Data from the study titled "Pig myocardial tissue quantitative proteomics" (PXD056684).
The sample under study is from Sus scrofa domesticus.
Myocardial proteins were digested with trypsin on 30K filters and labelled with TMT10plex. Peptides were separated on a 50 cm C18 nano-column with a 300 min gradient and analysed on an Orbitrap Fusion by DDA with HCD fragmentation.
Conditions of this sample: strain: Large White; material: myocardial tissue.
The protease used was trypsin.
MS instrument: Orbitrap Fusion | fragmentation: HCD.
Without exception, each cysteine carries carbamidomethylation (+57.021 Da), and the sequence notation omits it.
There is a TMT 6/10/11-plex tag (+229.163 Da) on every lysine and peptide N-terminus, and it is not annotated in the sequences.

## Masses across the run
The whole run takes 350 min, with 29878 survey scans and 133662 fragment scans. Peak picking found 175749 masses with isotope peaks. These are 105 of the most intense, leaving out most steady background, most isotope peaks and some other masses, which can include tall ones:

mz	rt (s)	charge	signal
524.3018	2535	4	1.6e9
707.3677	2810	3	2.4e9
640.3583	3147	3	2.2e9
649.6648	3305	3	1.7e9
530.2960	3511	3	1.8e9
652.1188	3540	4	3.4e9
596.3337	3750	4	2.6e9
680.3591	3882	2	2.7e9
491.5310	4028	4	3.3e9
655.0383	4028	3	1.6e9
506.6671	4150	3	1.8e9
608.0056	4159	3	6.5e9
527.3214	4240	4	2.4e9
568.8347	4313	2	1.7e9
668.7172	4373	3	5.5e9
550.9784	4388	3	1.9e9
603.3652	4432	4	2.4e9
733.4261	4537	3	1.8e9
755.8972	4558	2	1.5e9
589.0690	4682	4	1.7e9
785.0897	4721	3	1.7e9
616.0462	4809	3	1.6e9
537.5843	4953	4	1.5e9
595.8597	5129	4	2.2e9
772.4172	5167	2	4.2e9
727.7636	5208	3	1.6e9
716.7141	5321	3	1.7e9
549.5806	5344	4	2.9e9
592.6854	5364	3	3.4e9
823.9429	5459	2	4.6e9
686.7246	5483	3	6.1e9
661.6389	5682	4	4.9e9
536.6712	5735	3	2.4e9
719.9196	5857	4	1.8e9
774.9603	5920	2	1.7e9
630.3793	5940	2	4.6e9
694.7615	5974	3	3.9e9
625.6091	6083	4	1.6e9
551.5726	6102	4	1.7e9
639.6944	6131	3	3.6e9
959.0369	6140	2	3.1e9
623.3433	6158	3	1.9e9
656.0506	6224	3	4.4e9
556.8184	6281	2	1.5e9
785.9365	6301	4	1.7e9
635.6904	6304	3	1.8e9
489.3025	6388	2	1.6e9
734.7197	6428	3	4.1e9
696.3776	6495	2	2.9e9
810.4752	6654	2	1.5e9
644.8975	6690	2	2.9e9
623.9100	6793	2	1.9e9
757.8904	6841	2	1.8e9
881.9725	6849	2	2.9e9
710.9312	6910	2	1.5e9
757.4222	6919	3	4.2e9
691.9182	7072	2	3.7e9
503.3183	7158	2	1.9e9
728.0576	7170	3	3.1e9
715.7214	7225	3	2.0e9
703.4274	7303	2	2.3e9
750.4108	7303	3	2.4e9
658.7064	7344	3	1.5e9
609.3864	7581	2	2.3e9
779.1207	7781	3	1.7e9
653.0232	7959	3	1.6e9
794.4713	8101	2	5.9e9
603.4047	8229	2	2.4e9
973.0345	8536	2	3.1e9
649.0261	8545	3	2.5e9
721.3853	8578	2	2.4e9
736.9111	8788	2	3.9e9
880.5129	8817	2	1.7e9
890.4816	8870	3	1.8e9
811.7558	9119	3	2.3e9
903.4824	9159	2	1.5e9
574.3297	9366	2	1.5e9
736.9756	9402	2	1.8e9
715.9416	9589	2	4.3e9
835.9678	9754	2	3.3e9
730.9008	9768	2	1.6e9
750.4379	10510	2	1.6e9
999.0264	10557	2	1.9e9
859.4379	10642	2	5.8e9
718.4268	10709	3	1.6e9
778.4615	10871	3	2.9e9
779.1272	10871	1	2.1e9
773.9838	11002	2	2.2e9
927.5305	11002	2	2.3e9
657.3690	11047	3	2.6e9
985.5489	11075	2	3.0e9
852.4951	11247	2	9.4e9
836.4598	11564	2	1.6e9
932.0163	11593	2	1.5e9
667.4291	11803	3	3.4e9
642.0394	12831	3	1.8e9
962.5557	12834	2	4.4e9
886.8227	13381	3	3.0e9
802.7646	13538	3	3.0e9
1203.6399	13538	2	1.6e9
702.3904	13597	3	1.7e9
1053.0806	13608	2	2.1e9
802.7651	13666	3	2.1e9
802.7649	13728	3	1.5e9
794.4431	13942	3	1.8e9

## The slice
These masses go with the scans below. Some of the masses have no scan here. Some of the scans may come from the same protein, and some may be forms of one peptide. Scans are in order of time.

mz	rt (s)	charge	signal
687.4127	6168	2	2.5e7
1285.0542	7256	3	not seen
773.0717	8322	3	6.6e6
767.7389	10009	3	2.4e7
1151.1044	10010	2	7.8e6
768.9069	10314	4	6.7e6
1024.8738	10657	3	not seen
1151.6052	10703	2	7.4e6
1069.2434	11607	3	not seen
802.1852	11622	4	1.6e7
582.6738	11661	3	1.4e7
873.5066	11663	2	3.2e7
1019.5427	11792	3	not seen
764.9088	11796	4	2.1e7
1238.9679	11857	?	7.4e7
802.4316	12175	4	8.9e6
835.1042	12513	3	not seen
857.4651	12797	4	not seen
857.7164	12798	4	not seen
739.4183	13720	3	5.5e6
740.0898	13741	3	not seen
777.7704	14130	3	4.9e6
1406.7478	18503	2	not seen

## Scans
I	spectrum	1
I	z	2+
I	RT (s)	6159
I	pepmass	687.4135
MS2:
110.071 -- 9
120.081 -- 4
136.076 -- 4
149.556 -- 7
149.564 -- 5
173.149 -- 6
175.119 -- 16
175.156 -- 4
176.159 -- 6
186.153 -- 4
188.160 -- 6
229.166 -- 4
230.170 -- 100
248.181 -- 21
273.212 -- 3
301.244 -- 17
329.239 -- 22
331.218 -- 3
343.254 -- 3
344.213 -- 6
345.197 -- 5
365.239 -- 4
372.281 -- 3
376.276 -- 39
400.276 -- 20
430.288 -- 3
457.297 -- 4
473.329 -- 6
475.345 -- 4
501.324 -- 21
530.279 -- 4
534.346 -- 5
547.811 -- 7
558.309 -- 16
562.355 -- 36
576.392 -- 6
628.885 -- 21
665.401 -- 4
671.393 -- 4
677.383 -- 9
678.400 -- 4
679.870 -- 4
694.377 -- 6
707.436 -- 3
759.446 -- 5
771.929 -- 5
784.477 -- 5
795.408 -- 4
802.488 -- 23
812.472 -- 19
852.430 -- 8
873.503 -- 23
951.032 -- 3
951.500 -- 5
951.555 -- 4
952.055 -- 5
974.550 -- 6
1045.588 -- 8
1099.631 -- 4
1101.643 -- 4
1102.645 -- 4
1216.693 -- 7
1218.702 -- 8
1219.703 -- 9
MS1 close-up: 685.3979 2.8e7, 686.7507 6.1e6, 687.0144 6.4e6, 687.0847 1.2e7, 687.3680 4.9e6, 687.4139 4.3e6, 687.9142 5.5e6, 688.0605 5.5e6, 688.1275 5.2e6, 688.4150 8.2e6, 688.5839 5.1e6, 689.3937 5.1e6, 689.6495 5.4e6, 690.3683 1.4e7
Peptide call: VATPVDWK (confidence 99%)
Protein: Peroxiredoxin-6 (PRDX6, Q9TSX9)
Annotated peaks: 376.276 [y1+], 562.355 [y2+], 677.383 [y3+], 873.503 [y5+], 974.550 [y6+], 1045.588 [y7+], 329.239 [b1+], 400.276 [b2+], 501.324 [b3+], 812.472 [b6+], 301.244 [a1+], 372.281 [a2+], 473.329 [a3+], 230.170 [cleaved tag]
Likely also present: NVDILKDPETVK, 3+, precursor 686.75. Ions: 475.345 [y2+], 558.309 [b3+], 576.392 [y3+], 671.393 [b4+], 784.477 [b5+], 802.488 [y5+]

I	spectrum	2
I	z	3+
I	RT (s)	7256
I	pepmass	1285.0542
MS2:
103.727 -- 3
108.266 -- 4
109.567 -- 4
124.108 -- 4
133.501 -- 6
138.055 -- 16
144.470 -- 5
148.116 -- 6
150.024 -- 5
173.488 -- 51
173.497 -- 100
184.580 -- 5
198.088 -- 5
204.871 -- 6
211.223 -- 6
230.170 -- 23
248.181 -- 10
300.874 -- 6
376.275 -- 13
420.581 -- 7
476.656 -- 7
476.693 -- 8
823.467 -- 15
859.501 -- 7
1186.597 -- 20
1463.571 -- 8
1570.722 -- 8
Peptide call: unknown

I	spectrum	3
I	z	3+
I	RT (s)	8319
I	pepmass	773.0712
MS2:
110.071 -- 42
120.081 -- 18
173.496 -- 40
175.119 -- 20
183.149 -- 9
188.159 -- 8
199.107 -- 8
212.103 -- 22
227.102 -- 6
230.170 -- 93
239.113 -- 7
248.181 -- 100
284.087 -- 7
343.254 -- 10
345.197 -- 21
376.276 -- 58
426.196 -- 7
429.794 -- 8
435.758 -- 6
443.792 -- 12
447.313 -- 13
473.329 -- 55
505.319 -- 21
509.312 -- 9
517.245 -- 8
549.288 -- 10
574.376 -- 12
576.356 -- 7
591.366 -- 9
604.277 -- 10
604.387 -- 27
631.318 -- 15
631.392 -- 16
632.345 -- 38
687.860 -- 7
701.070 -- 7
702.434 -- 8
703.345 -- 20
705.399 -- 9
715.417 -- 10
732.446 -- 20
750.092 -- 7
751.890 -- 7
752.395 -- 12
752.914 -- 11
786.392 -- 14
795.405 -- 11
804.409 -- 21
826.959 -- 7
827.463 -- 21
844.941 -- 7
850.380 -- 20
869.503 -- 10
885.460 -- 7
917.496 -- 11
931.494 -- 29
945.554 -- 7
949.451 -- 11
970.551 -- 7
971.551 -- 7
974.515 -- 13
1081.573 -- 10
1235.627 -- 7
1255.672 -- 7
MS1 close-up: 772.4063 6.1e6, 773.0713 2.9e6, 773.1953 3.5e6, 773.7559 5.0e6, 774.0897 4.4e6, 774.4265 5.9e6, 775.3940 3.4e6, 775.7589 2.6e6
Peptide call: N[+0.9840]GDSVM[+15.9949]VLPNIPEEEAK (confidence 99%)
Protein: Peroxiredoxin-6 (PRDX6, Q9TSX9)
Annotated peaks: 376.276 [y1+], 447.313 [y2+], 576.356 [y3+], 705.399 [y4+], 931.494 [y6+], 1255.672 [y9+], 345.197 [b1+], 517.245 [b3+], 604.277 [b4+], 703.345 [b5+], 850.380 [b6+], 949.451 [b7+], 230.170 [cleaved tag]

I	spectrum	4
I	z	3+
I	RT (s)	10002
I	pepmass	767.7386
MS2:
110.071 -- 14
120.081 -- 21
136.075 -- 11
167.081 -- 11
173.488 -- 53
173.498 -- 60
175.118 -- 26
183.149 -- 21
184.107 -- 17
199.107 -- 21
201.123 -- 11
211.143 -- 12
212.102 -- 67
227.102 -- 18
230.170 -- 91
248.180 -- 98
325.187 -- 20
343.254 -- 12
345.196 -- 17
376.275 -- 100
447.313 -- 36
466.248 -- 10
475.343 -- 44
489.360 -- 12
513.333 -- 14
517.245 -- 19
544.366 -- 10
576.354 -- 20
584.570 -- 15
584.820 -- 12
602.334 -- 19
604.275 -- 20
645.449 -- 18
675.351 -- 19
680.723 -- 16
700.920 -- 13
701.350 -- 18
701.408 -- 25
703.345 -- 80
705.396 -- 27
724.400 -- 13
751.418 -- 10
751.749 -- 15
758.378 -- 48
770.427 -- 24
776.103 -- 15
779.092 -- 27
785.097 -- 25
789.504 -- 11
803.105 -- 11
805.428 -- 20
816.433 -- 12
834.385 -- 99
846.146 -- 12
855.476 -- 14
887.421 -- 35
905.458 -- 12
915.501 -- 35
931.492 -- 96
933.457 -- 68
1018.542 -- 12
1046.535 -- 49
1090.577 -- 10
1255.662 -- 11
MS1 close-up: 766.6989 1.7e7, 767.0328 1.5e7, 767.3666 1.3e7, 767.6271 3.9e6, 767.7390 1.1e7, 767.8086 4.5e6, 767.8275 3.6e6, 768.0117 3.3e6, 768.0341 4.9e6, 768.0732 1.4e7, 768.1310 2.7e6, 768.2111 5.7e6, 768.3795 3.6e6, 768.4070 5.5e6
Compared with scan 3, this peptide measures about 16.00 Da lighter. Recurring here: that scan's b4+, b5+, y1+, y2+, y3+, y4+, y6+ and y9+. Shifted by that mass: scan 3's b6+ to 834.385, b7+ to 933.457.
Peptide call: N[+0.9840]GDSVMVLPNIPEEEAK (confidence 99%)
Protein: Peroxiredoxin-6 (PRDX6, Q9TSX9)
Annotated peaks: 376.275 [y1+], 447.313 [y2+], 576.354 [y3+], 705.396 [y4+], 931.492 [y6+], 466.248 [y6++], 1255.662 [y9+], 345.196 [b1+], 517.245 [b3+], 604.275 [b4+], 703.345 [b5+], 834.385 [b6+], 933.457 [b7+], 1046.535 [b8+], 816.433 [y5-H2O+], 675.351 [a5+], 905.458 [a7+], 1018.542 [a8+], 325.187 [int(LPN)], 230.170 [cleaved tag]

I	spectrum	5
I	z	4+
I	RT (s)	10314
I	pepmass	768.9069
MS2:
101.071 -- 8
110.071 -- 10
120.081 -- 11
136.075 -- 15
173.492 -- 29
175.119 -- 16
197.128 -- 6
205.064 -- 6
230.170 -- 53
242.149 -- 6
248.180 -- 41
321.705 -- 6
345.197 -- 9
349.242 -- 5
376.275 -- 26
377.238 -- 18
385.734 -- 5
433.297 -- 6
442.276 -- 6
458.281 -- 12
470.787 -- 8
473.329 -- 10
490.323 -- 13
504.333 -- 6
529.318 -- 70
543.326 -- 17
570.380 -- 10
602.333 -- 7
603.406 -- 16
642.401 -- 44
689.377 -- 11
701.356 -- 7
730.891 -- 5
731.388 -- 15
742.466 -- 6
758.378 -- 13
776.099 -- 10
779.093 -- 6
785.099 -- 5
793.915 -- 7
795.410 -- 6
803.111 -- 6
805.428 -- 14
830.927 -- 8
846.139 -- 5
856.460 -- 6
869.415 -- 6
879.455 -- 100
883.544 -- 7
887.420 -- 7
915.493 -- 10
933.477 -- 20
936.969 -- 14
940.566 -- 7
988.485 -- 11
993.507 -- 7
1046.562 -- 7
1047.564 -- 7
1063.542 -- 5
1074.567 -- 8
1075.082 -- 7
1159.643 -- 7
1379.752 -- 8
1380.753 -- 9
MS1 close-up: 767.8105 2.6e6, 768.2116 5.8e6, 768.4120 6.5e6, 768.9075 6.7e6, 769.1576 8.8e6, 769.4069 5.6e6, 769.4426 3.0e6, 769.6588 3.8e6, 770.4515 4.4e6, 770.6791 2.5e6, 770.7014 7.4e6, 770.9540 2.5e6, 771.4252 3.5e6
Peptide call: DLAIQLGM[+15.9949]LDPAEKDEQGMPVTAR (confidence 99%)
Protein: Peroxiredoxin-6 (PRDX6, Q9TSX9)
Annotated peaks: 175.119 [y1+], 543.326 [y5+], 731.388 [y7+], 988.485 [y9+], 730.891 [y11++], 795.410 [y12++], 830.927 [y13++], 879.455 [y14++], 936.969 [y15++], 993.507 [y16++], 345.197 [b1+], 458.281 [b2+], 529.318 [b3+], 642.401 [b4+], 883.544 [b6+], 940.566 [b7+], 602.333 [int(EKD)], 101.071 [immonium Q], 230.170 [cleaved tag]
Likely also present: FILPSTAFASPR, 2+, precursor 768.44. Ions: 490.323 [b2+], 603.406 [b3+], 933.477 [y9+], 1046.562 [y10+], 1159.643 [y11+]

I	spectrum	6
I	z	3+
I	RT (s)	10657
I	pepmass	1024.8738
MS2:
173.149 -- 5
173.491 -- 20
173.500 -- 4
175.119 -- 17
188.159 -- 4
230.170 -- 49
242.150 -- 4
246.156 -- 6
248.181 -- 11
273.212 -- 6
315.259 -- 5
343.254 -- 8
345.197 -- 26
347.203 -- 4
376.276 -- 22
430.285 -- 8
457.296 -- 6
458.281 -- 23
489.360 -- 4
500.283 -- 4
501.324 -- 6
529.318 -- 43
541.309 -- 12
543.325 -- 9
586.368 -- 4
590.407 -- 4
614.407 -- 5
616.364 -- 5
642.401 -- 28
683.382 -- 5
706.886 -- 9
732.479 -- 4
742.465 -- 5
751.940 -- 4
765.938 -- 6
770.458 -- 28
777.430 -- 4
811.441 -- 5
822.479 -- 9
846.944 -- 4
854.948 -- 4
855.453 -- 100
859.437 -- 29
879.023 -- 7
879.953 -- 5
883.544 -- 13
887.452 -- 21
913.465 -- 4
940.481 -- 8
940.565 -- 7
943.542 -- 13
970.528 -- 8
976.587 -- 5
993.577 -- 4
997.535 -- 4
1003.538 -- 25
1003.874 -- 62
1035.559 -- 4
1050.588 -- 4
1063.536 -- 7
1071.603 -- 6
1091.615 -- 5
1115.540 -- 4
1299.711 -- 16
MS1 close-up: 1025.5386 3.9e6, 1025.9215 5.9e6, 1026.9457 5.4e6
The same neutral mass as scan 5, at another charge, but 6 min later. A modification may sit on another residue here, which would move the fragments between the two sites. Shared peaks include scan 5's b1+, b2+, b3+, b4+, b6+, b7+, y1+ and y5+.
Peptide call: DLAIQLGMLDPAEKDEQGM[+15.9949]PVTAR (confidence 98%)
Protein: Peroxiredoxin-6 (PRDX6, Q9TSX9)
Annotated peaks: 175.119 [y1+], 246.156 [y2+], 347.203 [y3+], 543.325 [y5+], 887.452 [y14++], 345.197 [b1+], 458.281 [b2+], 529.318 [b3+], 642.401 [b4+], 770.458 [b5+], 883.544 [b6+], 940.565 [b7+], 1071.603 [b8+], 1299.711 [b10+], 683.382 [y7-CH4SO+], 811.441 [y8-CH4SO+], 940.481 [y9-CH4SO+], 855.453 [y14-CH4SO++], 430.285 [a2+], 501.324 [a3+], 614.407 [a4+], 742.465 [a5+], 1003.538 [prec-CH4SO+++], 230.170 [cleaved tag], 1003.874 [prec-CH4SO+++ 13C]

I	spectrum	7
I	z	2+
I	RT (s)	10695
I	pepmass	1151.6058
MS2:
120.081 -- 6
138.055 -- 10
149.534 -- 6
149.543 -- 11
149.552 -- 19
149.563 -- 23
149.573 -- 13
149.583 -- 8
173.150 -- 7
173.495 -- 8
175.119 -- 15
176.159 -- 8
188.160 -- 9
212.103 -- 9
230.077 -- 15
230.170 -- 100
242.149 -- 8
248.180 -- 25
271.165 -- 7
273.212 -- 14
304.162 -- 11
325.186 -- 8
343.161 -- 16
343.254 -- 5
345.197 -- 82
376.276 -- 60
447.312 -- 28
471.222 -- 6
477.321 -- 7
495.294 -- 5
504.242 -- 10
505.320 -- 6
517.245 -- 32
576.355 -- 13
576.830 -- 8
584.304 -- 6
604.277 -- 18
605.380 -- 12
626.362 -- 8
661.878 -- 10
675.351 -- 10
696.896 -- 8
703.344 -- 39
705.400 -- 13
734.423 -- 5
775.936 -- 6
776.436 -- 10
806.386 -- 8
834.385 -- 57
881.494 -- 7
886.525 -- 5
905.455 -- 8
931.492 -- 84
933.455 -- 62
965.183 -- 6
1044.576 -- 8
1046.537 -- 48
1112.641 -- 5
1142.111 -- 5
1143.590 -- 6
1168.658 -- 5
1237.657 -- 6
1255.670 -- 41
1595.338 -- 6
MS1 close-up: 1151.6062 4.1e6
Peptide call: N[+0.9840]GDSVMVLPNIPEEEAK via the M+1 peak (confidence 90%)
Protein: Peroxiredoxin-6 (PRDX6, Q9TSX9)
Annotated peaks: 376.276 [y1+], 447.312 [y2+], 576.355 [y3+], 705.400 [y4+], 931.492 [y6+], 1044.576 [y7+], 1255.670 [y9+], 345.197 [b1+], 517.245 [b3+], 604.277 [b4+], 703.344 [b5+], 834.385 [b6+], 933.455 [b7+], 1046.537 [b8+], 1143.590 [b9+], 1237.657 [y9-H2O+], 675.351 [a5+], 806.386 [a6+], 905.455 [a7+], 212.103 [int(PN)], 325.186 [int(LPN)], 230.170 [cleaved tag]

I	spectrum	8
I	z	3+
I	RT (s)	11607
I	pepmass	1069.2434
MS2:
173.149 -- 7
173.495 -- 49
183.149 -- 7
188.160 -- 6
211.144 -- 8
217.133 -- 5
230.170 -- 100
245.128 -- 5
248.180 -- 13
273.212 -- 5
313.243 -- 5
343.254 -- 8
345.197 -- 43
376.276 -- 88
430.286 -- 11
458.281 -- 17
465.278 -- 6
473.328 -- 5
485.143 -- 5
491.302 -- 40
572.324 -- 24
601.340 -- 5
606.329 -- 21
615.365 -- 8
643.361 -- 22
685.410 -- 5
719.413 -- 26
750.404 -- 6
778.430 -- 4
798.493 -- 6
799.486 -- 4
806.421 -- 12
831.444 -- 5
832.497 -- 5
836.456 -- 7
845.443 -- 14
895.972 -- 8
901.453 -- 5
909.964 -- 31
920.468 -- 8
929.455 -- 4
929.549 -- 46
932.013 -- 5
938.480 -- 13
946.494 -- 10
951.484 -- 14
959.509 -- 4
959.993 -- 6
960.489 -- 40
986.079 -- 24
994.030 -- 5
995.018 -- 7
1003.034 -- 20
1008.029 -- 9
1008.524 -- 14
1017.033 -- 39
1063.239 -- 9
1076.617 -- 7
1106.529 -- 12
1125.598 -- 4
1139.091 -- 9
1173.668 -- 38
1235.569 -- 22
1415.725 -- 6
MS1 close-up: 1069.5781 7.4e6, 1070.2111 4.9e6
Peptide call: DINAYNGEEPKETLPFPIIDDK (confidence 99%)
Protein: Peroxiredoxin-6 (PRDX6, Q9TSX9)
Annotated peaks: 376.276 [y1+], 491.302 [y2+], 606.329 [y3+], 719.413 [y4+], 832.497 [y5+], 929.549 [y6+], 465.278 [y6++], 1076.617 [y7+], 1173.668 [y8+], 986.079 [y13++], 345.197 [b1+], 458.281 [b2+], 572.324 [b3+], 643.361 [b4+], 806.421 [b5+], 920.468 [b6+], 1106.529 [b8+], 1235.569 [b9+], 845.443 [b11++], 909.964 [b12++], 960.489 [b13++], 1017.033 [b14++], 1139.091 [b16++], 1415.725 [b21++], 901.453 [b12-NH3++], 951.484 [b13-H2O++], 1008.029 [b14-H2O++], 1008.524 [b14-NH3++], 430.286 [a2+], 615.365 [a4+], 778.430 [a5+], 1063.239 [prec-H2O+++], 183.149 [int(LP-CO)], 211.144 [int(LP)], 217.133 [int(PF-CO)], 245.128 [int(PF)], 685.410 [int(PKET)], 798.493 [int(PKETL)], 230.170 [cleaved tag]

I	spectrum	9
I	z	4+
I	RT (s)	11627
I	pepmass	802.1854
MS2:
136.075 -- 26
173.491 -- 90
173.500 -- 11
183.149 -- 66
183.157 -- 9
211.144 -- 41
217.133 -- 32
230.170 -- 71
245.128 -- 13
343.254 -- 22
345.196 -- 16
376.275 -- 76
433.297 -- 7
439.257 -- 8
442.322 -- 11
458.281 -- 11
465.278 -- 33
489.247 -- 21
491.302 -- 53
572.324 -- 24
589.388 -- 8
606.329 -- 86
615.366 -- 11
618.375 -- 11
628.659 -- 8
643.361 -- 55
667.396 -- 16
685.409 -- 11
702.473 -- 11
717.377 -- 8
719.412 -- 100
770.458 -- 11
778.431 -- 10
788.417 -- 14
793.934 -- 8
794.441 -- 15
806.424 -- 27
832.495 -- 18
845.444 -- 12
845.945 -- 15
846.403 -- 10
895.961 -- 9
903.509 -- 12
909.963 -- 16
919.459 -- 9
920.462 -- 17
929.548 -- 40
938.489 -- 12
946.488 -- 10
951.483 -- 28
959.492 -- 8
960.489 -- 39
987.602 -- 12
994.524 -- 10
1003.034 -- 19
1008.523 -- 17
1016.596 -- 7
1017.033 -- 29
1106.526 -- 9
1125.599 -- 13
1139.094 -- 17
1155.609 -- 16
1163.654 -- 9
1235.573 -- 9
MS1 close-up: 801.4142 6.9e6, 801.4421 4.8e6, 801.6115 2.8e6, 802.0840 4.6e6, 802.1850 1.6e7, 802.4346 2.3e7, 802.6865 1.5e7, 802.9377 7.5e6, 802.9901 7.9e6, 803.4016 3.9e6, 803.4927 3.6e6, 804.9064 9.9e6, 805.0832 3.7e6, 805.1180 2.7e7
The same neutral mass as scan 8, at another charge and at about the same time. Shared peaks include that scan's b16++, y1+, y2+, y3+, y4+, y5+, y6+ and y6++.
Peptide call: DINAYNGEEPKETLPFPIIDDK (confidence 99%)
Protein: Peroxiredoxin-6 (PRDX6, Q9TSX9)
Annotated peaks: 376.275 [y1+], 491.302 [y2+], 606.329 [y3+], 719.412 [y4+], 832.495 [y5+], 929.548 [y6+], 465.278 [y6++], 345.196 [b1+], 458.281 [b2+], 572.324 [b3+], 643.361 [b4+], 806.424 [b5+], 920.462 [b6+], 1106.526 [b8+], 1235.573 [b9+], 845.444 [b11++], 909.963 [b12++], 960.489 [b13++], 1017.033 [b14++], 1139.094 [b16++], 788.417 [b5-H2O+], 951.483 [b13-H2O++], 1008.523 [b14-NH3++], 615.366 [a4+], 778.431 [a5+], 183.149 [int(LP-CO)], 211.144 [int(LP)], 217.133 [int(PF-CO)], 245.128 [int(PF)], 439.257 [int(PIID)], 685.409 [int(PKET)], 136.075 [immonium Y], 230.170 [cleaved tag], 845.945 [b11++ 13C]
Likely also present: LVFLGLDNAGK, 2+, precursor 802.99. Ions: 433.297 [y2+], 442.322 [b2+], 589.388 [b3+], 618.375 [y4+], 702.473 [b4+], 903.509 [y7+], 987.602 [b7+], 1016.596 [y8+], 1163.654 [y9+]

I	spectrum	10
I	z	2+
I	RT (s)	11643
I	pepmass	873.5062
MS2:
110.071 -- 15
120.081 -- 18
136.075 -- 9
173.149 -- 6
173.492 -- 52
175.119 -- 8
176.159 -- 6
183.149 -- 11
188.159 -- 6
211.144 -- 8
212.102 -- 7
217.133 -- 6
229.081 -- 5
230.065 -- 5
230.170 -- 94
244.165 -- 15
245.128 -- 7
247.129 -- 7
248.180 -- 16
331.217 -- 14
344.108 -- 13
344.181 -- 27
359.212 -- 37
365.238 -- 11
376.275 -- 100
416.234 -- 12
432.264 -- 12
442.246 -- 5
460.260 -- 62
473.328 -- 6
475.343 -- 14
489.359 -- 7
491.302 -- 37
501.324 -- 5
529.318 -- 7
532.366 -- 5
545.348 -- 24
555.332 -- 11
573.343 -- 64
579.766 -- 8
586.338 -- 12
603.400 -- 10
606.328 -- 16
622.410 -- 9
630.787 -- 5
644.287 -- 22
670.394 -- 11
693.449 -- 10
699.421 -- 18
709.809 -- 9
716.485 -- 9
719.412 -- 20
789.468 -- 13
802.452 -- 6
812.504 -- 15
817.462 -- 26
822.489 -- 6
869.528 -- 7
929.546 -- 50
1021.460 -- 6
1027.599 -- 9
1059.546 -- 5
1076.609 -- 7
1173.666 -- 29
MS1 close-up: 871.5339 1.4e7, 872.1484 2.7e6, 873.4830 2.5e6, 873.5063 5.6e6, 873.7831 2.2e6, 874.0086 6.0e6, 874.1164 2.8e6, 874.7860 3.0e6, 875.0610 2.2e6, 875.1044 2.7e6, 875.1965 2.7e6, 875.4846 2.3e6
Against scan 8, the neutral mass is about 1459.71 Da lighter. Shared peaks include scan 8's y1+, y2+, y3+, y4+, y6+, y7+ and y8+.
Peptide call: ETLPFPIIDDK (confidence 99%)
Protein: Peroxiredoxin-6 (PRDX6, Q9TSX9)
Annotated peaks: 376.275 [y1+], 491.302 [y2+], 606.328 [y3+], 719.412 [y4+], 929.546 [y6+], 1076.609 [y7+], 1173.666 [y8+], 359.212 [b1+], 460.260 [b2+], 573.343 [b3+], 670.394 [b4+], 817.462 [b5+], 1027.599 [b7+], 442.246 [b2-H2O+], 555.332 [b3-H2O+], 331.217 [a1+], 432.264 [a2+], 545.348 [a3+], 789.468 [a5+], 183.149 [int(LP-CO)], 211.144 [int(LP)], 217.133 [int(PF-CO)], 245.128 [int(PF)], 120.081 [immonium F], 230.170 [cleaved tag]

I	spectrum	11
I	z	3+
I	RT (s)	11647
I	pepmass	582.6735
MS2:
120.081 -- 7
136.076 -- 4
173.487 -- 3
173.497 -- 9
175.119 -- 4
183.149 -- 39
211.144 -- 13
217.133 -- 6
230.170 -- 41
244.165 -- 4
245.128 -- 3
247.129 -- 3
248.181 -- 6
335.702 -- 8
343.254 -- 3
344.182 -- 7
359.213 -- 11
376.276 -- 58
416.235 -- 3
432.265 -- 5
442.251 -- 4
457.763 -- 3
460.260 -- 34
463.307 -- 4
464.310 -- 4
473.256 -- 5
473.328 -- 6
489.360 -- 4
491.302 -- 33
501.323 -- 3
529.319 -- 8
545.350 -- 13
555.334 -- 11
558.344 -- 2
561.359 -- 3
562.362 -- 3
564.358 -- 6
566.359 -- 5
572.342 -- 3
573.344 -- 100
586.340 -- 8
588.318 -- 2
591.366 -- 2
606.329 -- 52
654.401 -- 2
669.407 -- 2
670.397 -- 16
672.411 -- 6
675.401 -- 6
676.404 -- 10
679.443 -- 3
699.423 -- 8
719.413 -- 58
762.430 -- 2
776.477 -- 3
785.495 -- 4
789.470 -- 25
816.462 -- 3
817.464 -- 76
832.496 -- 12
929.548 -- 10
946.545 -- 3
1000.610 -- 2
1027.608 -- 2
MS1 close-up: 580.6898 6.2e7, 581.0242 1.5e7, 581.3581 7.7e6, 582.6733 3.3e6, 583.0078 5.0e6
Same neutral mass as scan 10, at another charge and at about the same time. Recurring here: that scan's b4+, b5+, b7+, y1+, y2+, y3+, y4+ and y6+.
Peptide call: ETLPFPIIDDK (confidence 99%)
Protein: Peroxiredoxin-6 (PRDX6, Q9TSX9)
Annotated peaks: 376.276 [y1+], 491.302 [y2+], 606.329 [y3+], 719.413 [y4+], 832.496 [y5+], 929.548 [y6+], 359.213 [b1+], 460.260 [b2+], 573.344 [b3+], 670.397 [b4+], 817.464 [b5+], 1027.608 [b7+], 588.318 [y3-H2O+], 442.251 [b2-H2O+], 555.334 [b3-H2O+], 432.265 [a2+], 545.350 [a3+], 789.470 [a5+], 183.149 [int(LP-CO)], 211.144 [int(LP)], 217.133 [int(PF-CO)], 245.128 [int(PF)], 120.081 [immonium F], 230.170 [cleaved tag]

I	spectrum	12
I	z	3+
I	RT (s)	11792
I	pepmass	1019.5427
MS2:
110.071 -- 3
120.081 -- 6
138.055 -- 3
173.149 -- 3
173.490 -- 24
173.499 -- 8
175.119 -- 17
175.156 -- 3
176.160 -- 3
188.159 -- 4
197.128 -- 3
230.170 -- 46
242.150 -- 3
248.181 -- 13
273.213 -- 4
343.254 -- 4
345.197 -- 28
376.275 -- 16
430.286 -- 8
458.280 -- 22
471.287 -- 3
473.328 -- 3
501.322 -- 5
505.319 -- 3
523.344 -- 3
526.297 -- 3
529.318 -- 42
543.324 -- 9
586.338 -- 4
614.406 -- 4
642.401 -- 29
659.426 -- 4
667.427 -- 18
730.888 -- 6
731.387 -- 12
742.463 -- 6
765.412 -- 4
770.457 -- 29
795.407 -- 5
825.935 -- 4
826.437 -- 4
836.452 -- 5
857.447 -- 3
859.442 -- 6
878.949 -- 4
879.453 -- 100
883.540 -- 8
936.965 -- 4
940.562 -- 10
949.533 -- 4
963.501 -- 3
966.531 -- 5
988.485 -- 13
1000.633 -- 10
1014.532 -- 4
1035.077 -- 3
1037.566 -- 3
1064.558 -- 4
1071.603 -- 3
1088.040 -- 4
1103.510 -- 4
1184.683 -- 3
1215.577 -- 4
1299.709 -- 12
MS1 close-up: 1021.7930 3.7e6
Relative to scan 5, the neutral mass is about 15.99 Da lighter. The peaks in common include scan 5's y1+, y5+, y7+, y9+, y11++, y12++, y14++ and y15++.
Peptide call: DLAIQLGMLDPAEKDEQGMPVTAR (confidence 99%)
Protein: Peroxiredoxin-6 (PRDX6, Q9TSX9)
Annotated peaks: 175.119 [y1+], 543.324 [y5+], 731.387 [y7+], 859.442 [y8+], 988.485 [y9+], 1103.510 [y10+], 730.888 [y11++], 795.407 [y12++], 879.453 [y14++], 936.965 [y15++], 345.197 [b1+], 458.280 [b2+], 529.318 [b3+], 642.401 [b4+], 770.457 [b5+], 883.540 [b6+], 940.562 [b7+], 1071.603 [b8+], 1184.683 [b9+], 1299.709 [b10+], 1035.077 [b15++], 526.297 [y5-NH3+], 430.286 [a2+], 501.322 [a3+], 614.406 [a4+], 742.463 [a5+], 197.128 [int(PV)], 242.150 [int(IQ)], 230.170 [cleaved tag]

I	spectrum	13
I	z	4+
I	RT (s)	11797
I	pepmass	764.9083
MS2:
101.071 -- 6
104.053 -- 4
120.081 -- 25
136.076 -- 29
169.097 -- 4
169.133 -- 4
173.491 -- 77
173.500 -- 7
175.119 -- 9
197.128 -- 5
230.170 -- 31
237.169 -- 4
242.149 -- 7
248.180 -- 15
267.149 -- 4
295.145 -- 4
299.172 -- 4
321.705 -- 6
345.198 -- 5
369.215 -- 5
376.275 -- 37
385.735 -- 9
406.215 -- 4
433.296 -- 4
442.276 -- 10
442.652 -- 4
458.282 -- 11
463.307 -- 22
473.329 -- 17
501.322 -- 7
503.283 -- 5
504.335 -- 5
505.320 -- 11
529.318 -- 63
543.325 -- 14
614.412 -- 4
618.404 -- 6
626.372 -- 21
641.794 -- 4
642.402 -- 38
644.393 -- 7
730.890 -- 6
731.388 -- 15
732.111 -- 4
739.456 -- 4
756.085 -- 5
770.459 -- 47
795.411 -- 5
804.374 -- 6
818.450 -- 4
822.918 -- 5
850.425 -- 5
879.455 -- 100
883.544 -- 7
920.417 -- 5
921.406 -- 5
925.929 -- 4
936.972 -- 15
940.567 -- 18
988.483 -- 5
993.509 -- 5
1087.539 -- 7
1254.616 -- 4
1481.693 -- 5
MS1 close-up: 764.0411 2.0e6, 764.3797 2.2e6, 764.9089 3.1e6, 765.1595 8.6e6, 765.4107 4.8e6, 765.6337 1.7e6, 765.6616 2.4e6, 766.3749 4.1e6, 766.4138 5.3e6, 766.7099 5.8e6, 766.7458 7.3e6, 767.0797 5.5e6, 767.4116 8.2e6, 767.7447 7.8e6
Same neutral mass as scan 12, at another charge and at about the same time. Shared peaks include scan 12's y1+, y5+, y7+, y9+, y11++, y12++, y14++ and y15++.
Peptide call: DLAIQLGMLDPAEKDEQGMPVTAR (confidence 99%)
Protein: Peroxiredoxin-6 (PRDX6, Q9TSX9)
Annotated peaks: 175.119 [y1+], 543.325 [y5+], 731.388 [y7+], 988.483 [y9+], 730.890 [y11++], 795.411 [y12++], 879.455 [y14++], 936.972 [y15++], 993.509 [y16++], 1087.539 [y18++], 345.198 [b1+], 458.282 [b2+], 529.318 [b3+], 642.402 [b4+], 770.459 [b5+], 883.544 [b6+], 940.567 [b7+], 501.322 [a3+], 614.412 [a4+], 169.097 [int(PA)], 169.133 [int(PV-CO)], 197.128 [int(PV)], 242.149 [int(IQ)], 299.172 [int(QLG)], 369.215 [int(PVTA)], 101.071 [immonium Q], 104.053 [immonium M], 230.170 [cleaved tag]

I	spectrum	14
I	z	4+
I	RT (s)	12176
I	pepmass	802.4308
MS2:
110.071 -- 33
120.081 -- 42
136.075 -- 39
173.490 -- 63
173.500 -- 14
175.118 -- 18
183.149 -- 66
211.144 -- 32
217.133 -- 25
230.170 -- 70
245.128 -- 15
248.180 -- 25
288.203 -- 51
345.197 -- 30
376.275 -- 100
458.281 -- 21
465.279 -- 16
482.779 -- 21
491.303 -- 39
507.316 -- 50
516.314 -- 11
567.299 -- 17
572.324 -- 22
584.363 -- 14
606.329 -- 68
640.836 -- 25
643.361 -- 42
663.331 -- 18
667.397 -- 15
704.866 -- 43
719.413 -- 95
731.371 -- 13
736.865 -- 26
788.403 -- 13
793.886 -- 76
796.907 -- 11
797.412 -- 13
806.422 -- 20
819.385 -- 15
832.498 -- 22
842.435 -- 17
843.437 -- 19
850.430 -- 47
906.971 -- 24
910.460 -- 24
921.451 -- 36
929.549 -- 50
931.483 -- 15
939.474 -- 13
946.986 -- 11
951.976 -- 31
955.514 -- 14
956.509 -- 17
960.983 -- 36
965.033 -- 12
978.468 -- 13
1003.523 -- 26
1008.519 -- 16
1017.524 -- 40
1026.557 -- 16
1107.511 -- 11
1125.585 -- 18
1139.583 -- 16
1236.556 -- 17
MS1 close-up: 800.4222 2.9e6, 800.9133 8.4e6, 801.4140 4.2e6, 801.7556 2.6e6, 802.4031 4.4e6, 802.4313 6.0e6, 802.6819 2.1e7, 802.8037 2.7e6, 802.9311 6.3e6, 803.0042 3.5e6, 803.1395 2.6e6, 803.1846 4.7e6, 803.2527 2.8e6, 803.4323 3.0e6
Against scan 9, this peptide measures about 0.98 Da heavier. The peaks in common include scan 9's b5+, y1+, y2+, y3+, y4+, y5+, y6+ and y6++. Moved by the same mass, divided by the ion's charge: scan 9's b6+ to 921.451, b8+ to 1107.511, b9+ to 1236.556, b12++ to 910.460, b13++ to 960.983.
Peptide call: DINAYN[+0.9840]GEEPKETLPFPIIDDK (confidence 99%)
Protein: Peroxiredoxin-6 (PRDX6, Q9TSX9)
Annotated peaks: 376.275 [y1+], 491.303 [y2+], 606.329 [y3+], 719.413 [y4+], 832.498 [y5+], 929.549 [y6+], 465.279 [y6++], 345.197 [b1+], 458.281 [b2+], 572.324 [b3+], 643.361 [b4+], 806.422 [b5+], 921.451 [b6+], 978.468 [b7+], 1107.511 [b8+], 1236.556 [b9+], 910.460 [b12++], 960.983 [b13++], 1017.524 [b14++], 1139.583 [b16++], 951.976 [b13-H2O++], 1008.519 [b14-H2O++], 183.149 [int(LP-CO)], 211.144 [int(LP)], 217.133 [int(PF-CO)], 245.128 [int(PF)], 584.363 [int(EPK)], 120.081 [immonium F], 136.075 [immonium Y], 230.170 [cleaved tag]

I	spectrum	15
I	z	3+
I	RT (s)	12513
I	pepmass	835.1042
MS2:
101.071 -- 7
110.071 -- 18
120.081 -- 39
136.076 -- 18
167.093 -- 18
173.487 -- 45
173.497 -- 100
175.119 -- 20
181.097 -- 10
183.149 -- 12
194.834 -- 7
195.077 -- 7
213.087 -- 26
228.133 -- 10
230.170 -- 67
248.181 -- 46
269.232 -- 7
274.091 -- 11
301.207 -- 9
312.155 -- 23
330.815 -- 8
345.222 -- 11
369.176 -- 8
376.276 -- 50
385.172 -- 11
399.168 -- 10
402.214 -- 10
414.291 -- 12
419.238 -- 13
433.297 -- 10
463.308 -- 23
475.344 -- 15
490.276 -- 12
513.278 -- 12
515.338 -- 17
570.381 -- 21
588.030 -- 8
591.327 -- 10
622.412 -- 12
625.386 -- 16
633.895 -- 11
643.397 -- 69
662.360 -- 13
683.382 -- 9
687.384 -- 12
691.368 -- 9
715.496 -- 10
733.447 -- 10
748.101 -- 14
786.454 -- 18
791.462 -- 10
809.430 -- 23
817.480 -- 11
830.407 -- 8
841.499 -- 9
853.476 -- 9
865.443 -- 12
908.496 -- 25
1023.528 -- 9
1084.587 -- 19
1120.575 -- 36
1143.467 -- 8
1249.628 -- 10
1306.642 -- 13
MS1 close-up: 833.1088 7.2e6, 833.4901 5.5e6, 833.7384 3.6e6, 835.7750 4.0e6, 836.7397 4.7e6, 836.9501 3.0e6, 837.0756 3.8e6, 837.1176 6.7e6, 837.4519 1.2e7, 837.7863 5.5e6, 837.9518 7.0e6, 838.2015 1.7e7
Peptide call: ALTQPTADGLGEPDVFATAPFR (confidence 99%)
Protein: AP2-associated protein kinase 1 (A0A8D1M863)
Annotated peaks: 175.119 [y1+], 419.238 [y3+], 490.276 [y4+], 591.327 [y5+], 662.360 [y6+], 809.430 [y7+], 908.496 [y8+], 1023.528 [y9+], 1120.575 [y10+], 1249.628 [y11+], 1306.642 [y12+], 301.207 [b1+], 414.291 [b2+], 515.338 [b3+], 643.397 [b4+], 841.499 [b6+], 1084.587 [b9+], 402.214 [y3-NH3+], 625.386 [b4-H2O+], 228.133 [int(GLG)], 312.155 [int(PDV)], 385.172 [int(PTAD)], 101.071 [immonium Q], 120.081 [immonium F], 230.170 [cleaved tag]

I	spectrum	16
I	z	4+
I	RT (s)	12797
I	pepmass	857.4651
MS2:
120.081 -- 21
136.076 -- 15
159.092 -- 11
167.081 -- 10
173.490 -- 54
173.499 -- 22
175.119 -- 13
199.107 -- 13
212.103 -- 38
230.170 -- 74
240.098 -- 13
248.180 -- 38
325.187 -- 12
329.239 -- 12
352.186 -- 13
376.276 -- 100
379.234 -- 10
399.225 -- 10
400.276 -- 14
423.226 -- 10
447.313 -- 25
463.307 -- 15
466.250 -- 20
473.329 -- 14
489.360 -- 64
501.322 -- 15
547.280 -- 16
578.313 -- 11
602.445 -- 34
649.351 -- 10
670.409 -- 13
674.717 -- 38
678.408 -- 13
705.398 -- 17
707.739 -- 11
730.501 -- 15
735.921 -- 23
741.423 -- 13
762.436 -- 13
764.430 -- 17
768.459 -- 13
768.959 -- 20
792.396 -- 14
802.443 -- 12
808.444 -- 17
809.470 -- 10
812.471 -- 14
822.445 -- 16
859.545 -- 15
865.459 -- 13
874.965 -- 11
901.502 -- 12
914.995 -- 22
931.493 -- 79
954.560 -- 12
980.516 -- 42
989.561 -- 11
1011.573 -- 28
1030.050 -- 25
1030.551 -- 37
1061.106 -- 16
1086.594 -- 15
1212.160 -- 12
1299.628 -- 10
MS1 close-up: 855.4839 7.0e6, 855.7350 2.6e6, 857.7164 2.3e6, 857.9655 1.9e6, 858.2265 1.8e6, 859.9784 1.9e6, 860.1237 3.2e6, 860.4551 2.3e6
Relative to scan 4, the neutral mass is about 1125.64 Da heavier. The peaks in common include scan 4's y1+, y2+, y4+, y6+ and y6++.
Peptide call: VATPVDWKN[+0.9840]GDSVMVLPNIPEEEAK (confidence 98%)
Protein: Peroxiredoxin-6 (PRDX6, Q9TSX9)
Annotated peaks: 376.276 [y1+], 447.313 [y2+], 705.398 [y4+], 931.493 [y6+], 466.250 [y6++], 329.239 [b1+], 400.276 [b2+], 501.322 [b3+], 812.471 [b6+], 678.408 [b8++], 735.921 [b9++], 764.430 [b10++], 865.459 [b12++], 914.995 [b13++], 980.516 [b14++], 1030.050 [b15++], 1086.594 [b16++], 473.329 [a3+], 325.187 [int(LPN)], 159.092 [immonium W], 230.170 [cleaved tag], 1030.551 [b15++ 13C]

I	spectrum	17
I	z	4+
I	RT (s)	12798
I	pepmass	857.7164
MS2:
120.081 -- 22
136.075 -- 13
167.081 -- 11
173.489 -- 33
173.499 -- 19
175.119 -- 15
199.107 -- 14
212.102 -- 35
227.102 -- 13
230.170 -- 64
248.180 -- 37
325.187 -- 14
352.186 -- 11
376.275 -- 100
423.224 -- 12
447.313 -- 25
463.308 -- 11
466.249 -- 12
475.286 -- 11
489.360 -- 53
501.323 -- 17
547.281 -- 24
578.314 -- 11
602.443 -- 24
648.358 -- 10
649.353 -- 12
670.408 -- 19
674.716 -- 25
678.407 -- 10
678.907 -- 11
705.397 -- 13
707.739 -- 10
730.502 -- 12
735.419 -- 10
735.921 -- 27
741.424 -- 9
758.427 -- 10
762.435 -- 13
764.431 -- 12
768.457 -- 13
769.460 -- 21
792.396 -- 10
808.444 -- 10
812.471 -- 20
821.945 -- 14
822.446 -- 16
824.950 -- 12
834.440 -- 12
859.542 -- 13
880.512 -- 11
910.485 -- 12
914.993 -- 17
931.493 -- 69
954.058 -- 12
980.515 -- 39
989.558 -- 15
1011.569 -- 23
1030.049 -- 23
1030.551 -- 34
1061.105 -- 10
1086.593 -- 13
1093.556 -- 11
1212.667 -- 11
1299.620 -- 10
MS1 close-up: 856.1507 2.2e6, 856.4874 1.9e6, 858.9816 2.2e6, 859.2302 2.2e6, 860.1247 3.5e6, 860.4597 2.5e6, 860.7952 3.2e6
Peptide call: VATPVDWKN[+0.9840]GDSVMVLPNIPEEEAK via the M+1 peak (confidence 90%)
Protein: Peroxiredoxin-6 (PRDX6, Q9TSX9)
Annotated peaks: 376.275 [y1+], 447.313 [y2+], 705.397 [y4+], 834.440 [y5+], 931.493 [y6+], 466.249 [y6++], 501.323 [b3+], 812.471 [b6+], 678.407 [b8++], 735.921 [b9++], 764.431 [b10++], 821.945 [b11++], 914.993 [b13++], 980.515 [b14++], 1030.049 [b15++], 1086.593 [b16++], 325.187 [int(LPN)], 230.170 [cleaved tag], 678.907 [b8++ 13C], 822.446 [b11++ 13C], 1030.551 [b15++ 13C]

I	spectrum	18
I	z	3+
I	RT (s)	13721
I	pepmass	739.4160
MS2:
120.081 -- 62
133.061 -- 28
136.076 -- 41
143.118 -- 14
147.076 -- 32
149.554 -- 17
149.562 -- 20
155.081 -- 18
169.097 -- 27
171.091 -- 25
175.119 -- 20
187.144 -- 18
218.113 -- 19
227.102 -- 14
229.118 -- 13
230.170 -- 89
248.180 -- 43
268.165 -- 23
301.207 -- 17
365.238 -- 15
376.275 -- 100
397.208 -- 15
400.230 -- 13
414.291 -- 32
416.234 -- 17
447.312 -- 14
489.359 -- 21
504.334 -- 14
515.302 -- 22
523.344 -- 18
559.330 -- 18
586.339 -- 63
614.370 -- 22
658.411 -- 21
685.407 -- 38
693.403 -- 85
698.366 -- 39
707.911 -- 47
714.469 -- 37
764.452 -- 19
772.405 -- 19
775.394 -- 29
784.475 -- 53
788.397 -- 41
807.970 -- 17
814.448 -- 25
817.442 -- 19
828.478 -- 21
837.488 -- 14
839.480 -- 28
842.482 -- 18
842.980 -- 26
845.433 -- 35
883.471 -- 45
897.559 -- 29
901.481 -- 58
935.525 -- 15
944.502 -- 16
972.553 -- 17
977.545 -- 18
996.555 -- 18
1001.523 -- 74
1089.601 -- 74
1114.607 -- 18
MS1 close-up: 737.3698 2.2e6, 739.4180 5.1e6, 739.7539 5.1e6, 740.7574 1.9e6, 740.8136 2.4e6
Peptide call: ADVAVESLIPGLEPPVPQR (confidence 90%)
Protein: AP2-associated protein kinase 1 (A0A8D1M863)
Annotated peaks: 175.119 [y1+], 400.230 [y3+], 693.403 [y6+], 935.525 [y8+], 1089.601 [y10+], 301.207 [b1+], 416.234 [b2+], 515.302 [b3+], 586.339 [b4+], 685.407 [b5+], 814.448 [b6+], 901.481 [b7+], 842.482 [y16-H2O++], 883.471 [b7-H2O+], 996.555 [b8-H2O+], 268.165 [int(IPG)], 397.208 [int(PGLE)], 230.170 [cleaved tag], 842.980 [y16-H2O++ 13C]

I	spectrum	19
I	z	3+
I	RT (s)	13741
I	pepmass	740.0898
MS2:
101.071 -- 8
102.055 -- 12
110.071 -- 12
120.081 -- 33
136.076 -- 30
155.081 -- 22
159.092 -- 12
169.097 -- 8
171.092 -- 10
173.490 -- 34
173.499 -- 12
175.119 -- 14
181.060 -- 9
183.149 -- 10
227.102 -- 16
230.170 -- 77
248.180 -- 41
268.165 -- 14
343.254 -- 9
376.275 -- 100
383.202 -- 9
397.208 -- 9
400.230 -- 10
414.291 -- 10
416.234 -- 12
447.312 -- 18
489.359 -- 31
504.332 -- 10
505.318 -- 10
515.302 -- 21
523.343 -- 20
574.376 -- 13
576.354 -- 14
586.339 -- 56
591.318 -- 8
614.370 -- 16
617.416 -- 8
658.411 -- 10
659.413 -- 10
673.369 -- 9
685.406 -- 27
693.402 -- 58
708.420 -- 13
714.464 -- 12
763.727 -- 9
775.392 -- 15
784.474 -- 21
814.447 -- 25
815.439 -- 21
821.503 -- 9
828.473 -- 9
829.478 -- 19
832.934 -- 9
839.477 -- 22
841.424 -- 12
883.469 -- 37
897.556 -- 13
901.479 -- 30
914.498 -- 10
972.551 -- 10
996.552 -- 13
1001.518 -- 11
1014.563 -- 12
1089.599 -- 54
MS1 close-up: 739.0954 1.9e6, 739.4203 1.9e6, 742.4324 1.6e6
Peptide call: ADVAVESLIPGLEPPVPQR via the M+2 peak (confidence 99%)
Protein: AP2-associated protein kinase 1 (A0A8D1M863)
Annotated peaks: 175.119 [y1+], 400.230 [y3+], 693.402 [y6+], 1089.599 [y10+], 416.234 [b2+], 515.302 [b3+], 586.339 [b4+], 685.406 [b5+], 814.447 [b6+], 901.479 [b7+], 1014.563 [b8+], 383.202 [y3-NH3+], 883.469 [b7-H2O+], 996.552 [b8-H2O+], 268.165 [int(IPG)], 397.208 [int(PGLE)], 101.071 [immonium Q], 102.055 [immonium E], 230.170 [cleaved tag]

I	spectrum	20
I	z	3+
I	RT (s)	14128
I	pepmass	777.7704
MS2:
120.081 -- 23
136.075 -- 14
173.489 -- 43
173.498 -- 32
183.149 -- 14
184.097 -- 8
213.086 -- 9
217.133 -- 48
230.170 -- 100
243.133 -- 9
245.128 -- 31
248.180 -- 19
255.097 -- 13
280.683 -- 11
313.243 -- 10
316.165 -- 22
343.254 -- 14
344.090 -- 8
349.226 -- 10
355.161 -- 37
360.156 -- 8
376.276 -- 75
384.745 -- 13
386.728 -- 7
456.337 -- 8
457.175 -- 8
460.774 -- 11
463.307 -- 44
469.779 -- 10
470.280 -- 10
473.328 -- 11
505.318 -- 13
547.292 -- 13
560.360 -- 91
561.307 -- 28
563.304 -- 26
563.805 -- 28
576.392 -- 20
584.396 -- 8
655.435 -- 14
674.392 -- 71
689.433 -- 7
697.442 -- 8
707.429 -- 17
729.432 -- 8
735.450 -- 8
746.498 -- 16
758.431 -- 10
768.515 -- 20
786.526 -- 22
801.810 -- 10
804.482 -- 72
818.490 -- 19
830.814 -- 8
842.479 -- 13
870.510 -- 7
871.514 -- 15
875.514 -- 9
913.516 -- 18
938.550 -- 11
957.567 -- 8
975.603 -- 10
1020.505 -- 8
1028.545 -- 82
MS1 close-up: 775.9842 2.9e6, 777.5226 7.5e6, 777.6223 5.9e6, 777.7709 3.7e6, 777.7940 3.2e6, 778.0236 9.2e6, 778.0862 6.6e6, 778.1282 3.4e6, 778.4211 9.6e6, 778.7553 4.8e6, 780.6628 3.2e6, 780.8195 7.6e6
Peptide call: TTELPAADPFALAPFPSK (confidence 99%)
Protein: AP2-associated protein kinase 1 (A0A8D1M863)
Annotated peaks: 376.276 [y1+], 463.307 [y2+], 560.360 [y3+], 280.683 [y3++], 707.429 [y4+], 804.482 [y5+], 875.514 [y6+], 561.307 [b3+], 674.392 [b4+], 842.479 [b6+], 913.516 [b7+], 1028.545 [b8+], 316.165 [int(PFA)], 355.161 [int(PAAD)], 360.156 [int(DPF)], 120.081 [immonium F], 230.170 [cleaved tag]

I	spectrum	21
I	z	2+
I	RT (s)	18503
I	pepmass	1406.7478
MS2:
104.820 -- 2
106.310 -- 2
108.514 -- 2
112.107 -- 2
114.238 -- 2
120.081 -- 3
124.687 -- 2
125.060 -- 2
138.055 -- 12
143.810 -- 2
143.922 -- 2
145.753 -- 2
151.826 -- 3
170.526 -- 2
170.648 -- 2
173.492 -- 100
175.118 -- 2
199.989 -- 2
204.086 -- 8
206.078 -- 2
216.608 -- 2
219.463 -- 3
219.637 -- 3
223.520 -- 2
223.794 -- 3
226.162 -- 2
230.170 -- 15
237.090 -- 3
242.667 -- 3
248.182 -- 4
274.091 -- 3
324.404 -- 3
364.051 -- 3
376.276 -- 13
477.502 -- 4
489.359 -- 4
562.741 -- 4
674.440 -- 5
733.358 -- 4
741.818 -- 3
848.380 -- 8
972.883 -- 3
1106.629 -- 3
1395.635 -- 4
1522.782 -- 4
Peptide call: none found

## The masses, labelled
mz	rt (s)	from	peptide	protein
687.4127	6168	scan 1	VATPVDWK	PRDX6
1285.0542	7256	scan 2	unlabelled	-
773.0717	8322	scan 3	N[+0.9840]GDSVM[+15.9949]VLPNIPEEEAK	PRDX6
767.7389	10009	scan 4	N[+0.9840]GDSVMVLPNIPEEEAK	PRDX6
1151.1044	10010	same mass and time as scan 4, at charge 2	N[+0.9840]GDSVMVLPNIPEEEAK	PRDX6
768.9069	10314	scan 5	DLAIQLGM[+15.9949]LDPAEKDEQGMPVTAR	PRDX6
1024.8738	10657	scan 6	DLAIQLGMLDPAEKDEQGM[+15.9949]PVTAR	PRDX6
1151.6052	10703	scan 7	N[+0.9840]GDSVMVLPNIPEEEAK via the M+1 peak	PRDX6
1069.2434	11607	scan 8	DINAYNGEEPKETLPFPIIDDK	PRDX6
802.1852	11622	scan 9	DINAYNGEEPKETLPFPIIDDK	PRDX6
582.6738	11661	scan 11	ETLPFPIIDDK	PRDX6
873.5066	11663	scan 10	ETLPFPIIDDK	PRDX6
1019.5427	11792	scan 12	DLAIQLGMLDPAEKDEQGMPVTAR	PRDX6
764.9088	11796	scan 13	DLAIQLGMLDPAEKDEQGMPVTAR	PRDX6
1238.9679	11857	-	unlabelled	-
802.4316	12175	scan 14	DINAYN[+0.9840]GEEPKETLPFPIIDDK	PRDX6
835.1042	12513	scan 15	ALTQPTADGLGEPDVFATAPFR	AP2-associated protein kinase 1 (A0A8D1M863)
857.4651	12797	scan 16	VATPVDWKN[+0.9840]GDSVMVLPNIPEEEAK	PRDX6
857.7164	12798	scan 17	VATPVDWKN[+0.9840]GDSVMVLPNIPEEEAK via the M+1 peak	PRDX6
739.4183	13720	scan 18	ADVAVESLIPGLEPPVPQR	AP2-associated protein kinase 1 (A0A8D1M863)
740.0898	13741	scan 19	ADVAVESLIPGLEPPVPQR via the M+2 peak	AP2-associated protein kinase 1 (A0A8D1M863)
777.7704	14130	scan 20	TTELPAADPFALAPFPSK	AP2-associated protein kinase 1 (A0A8D1M863)
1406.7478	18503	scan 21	unlabelled	-

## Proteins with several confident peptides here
- Scans 1, 3, 4, 5, 6, 7, 8, 9, 10, 11, 12, 13, 14, 16 and 17: 6 peptides of Peroxiredoxin-6 (PRDX6, Q9TSX9). These scans cover residues 85-106, 109-132 and 175-199 of its 224 residues.
- Scans 15, 18, 19 and 20: 3 peptides of AP2-associated protein kinase 1 (A0A8D1M863). These scans cover residues 838-856, 1073-1094 and 1297-1314 of its 1320 residues.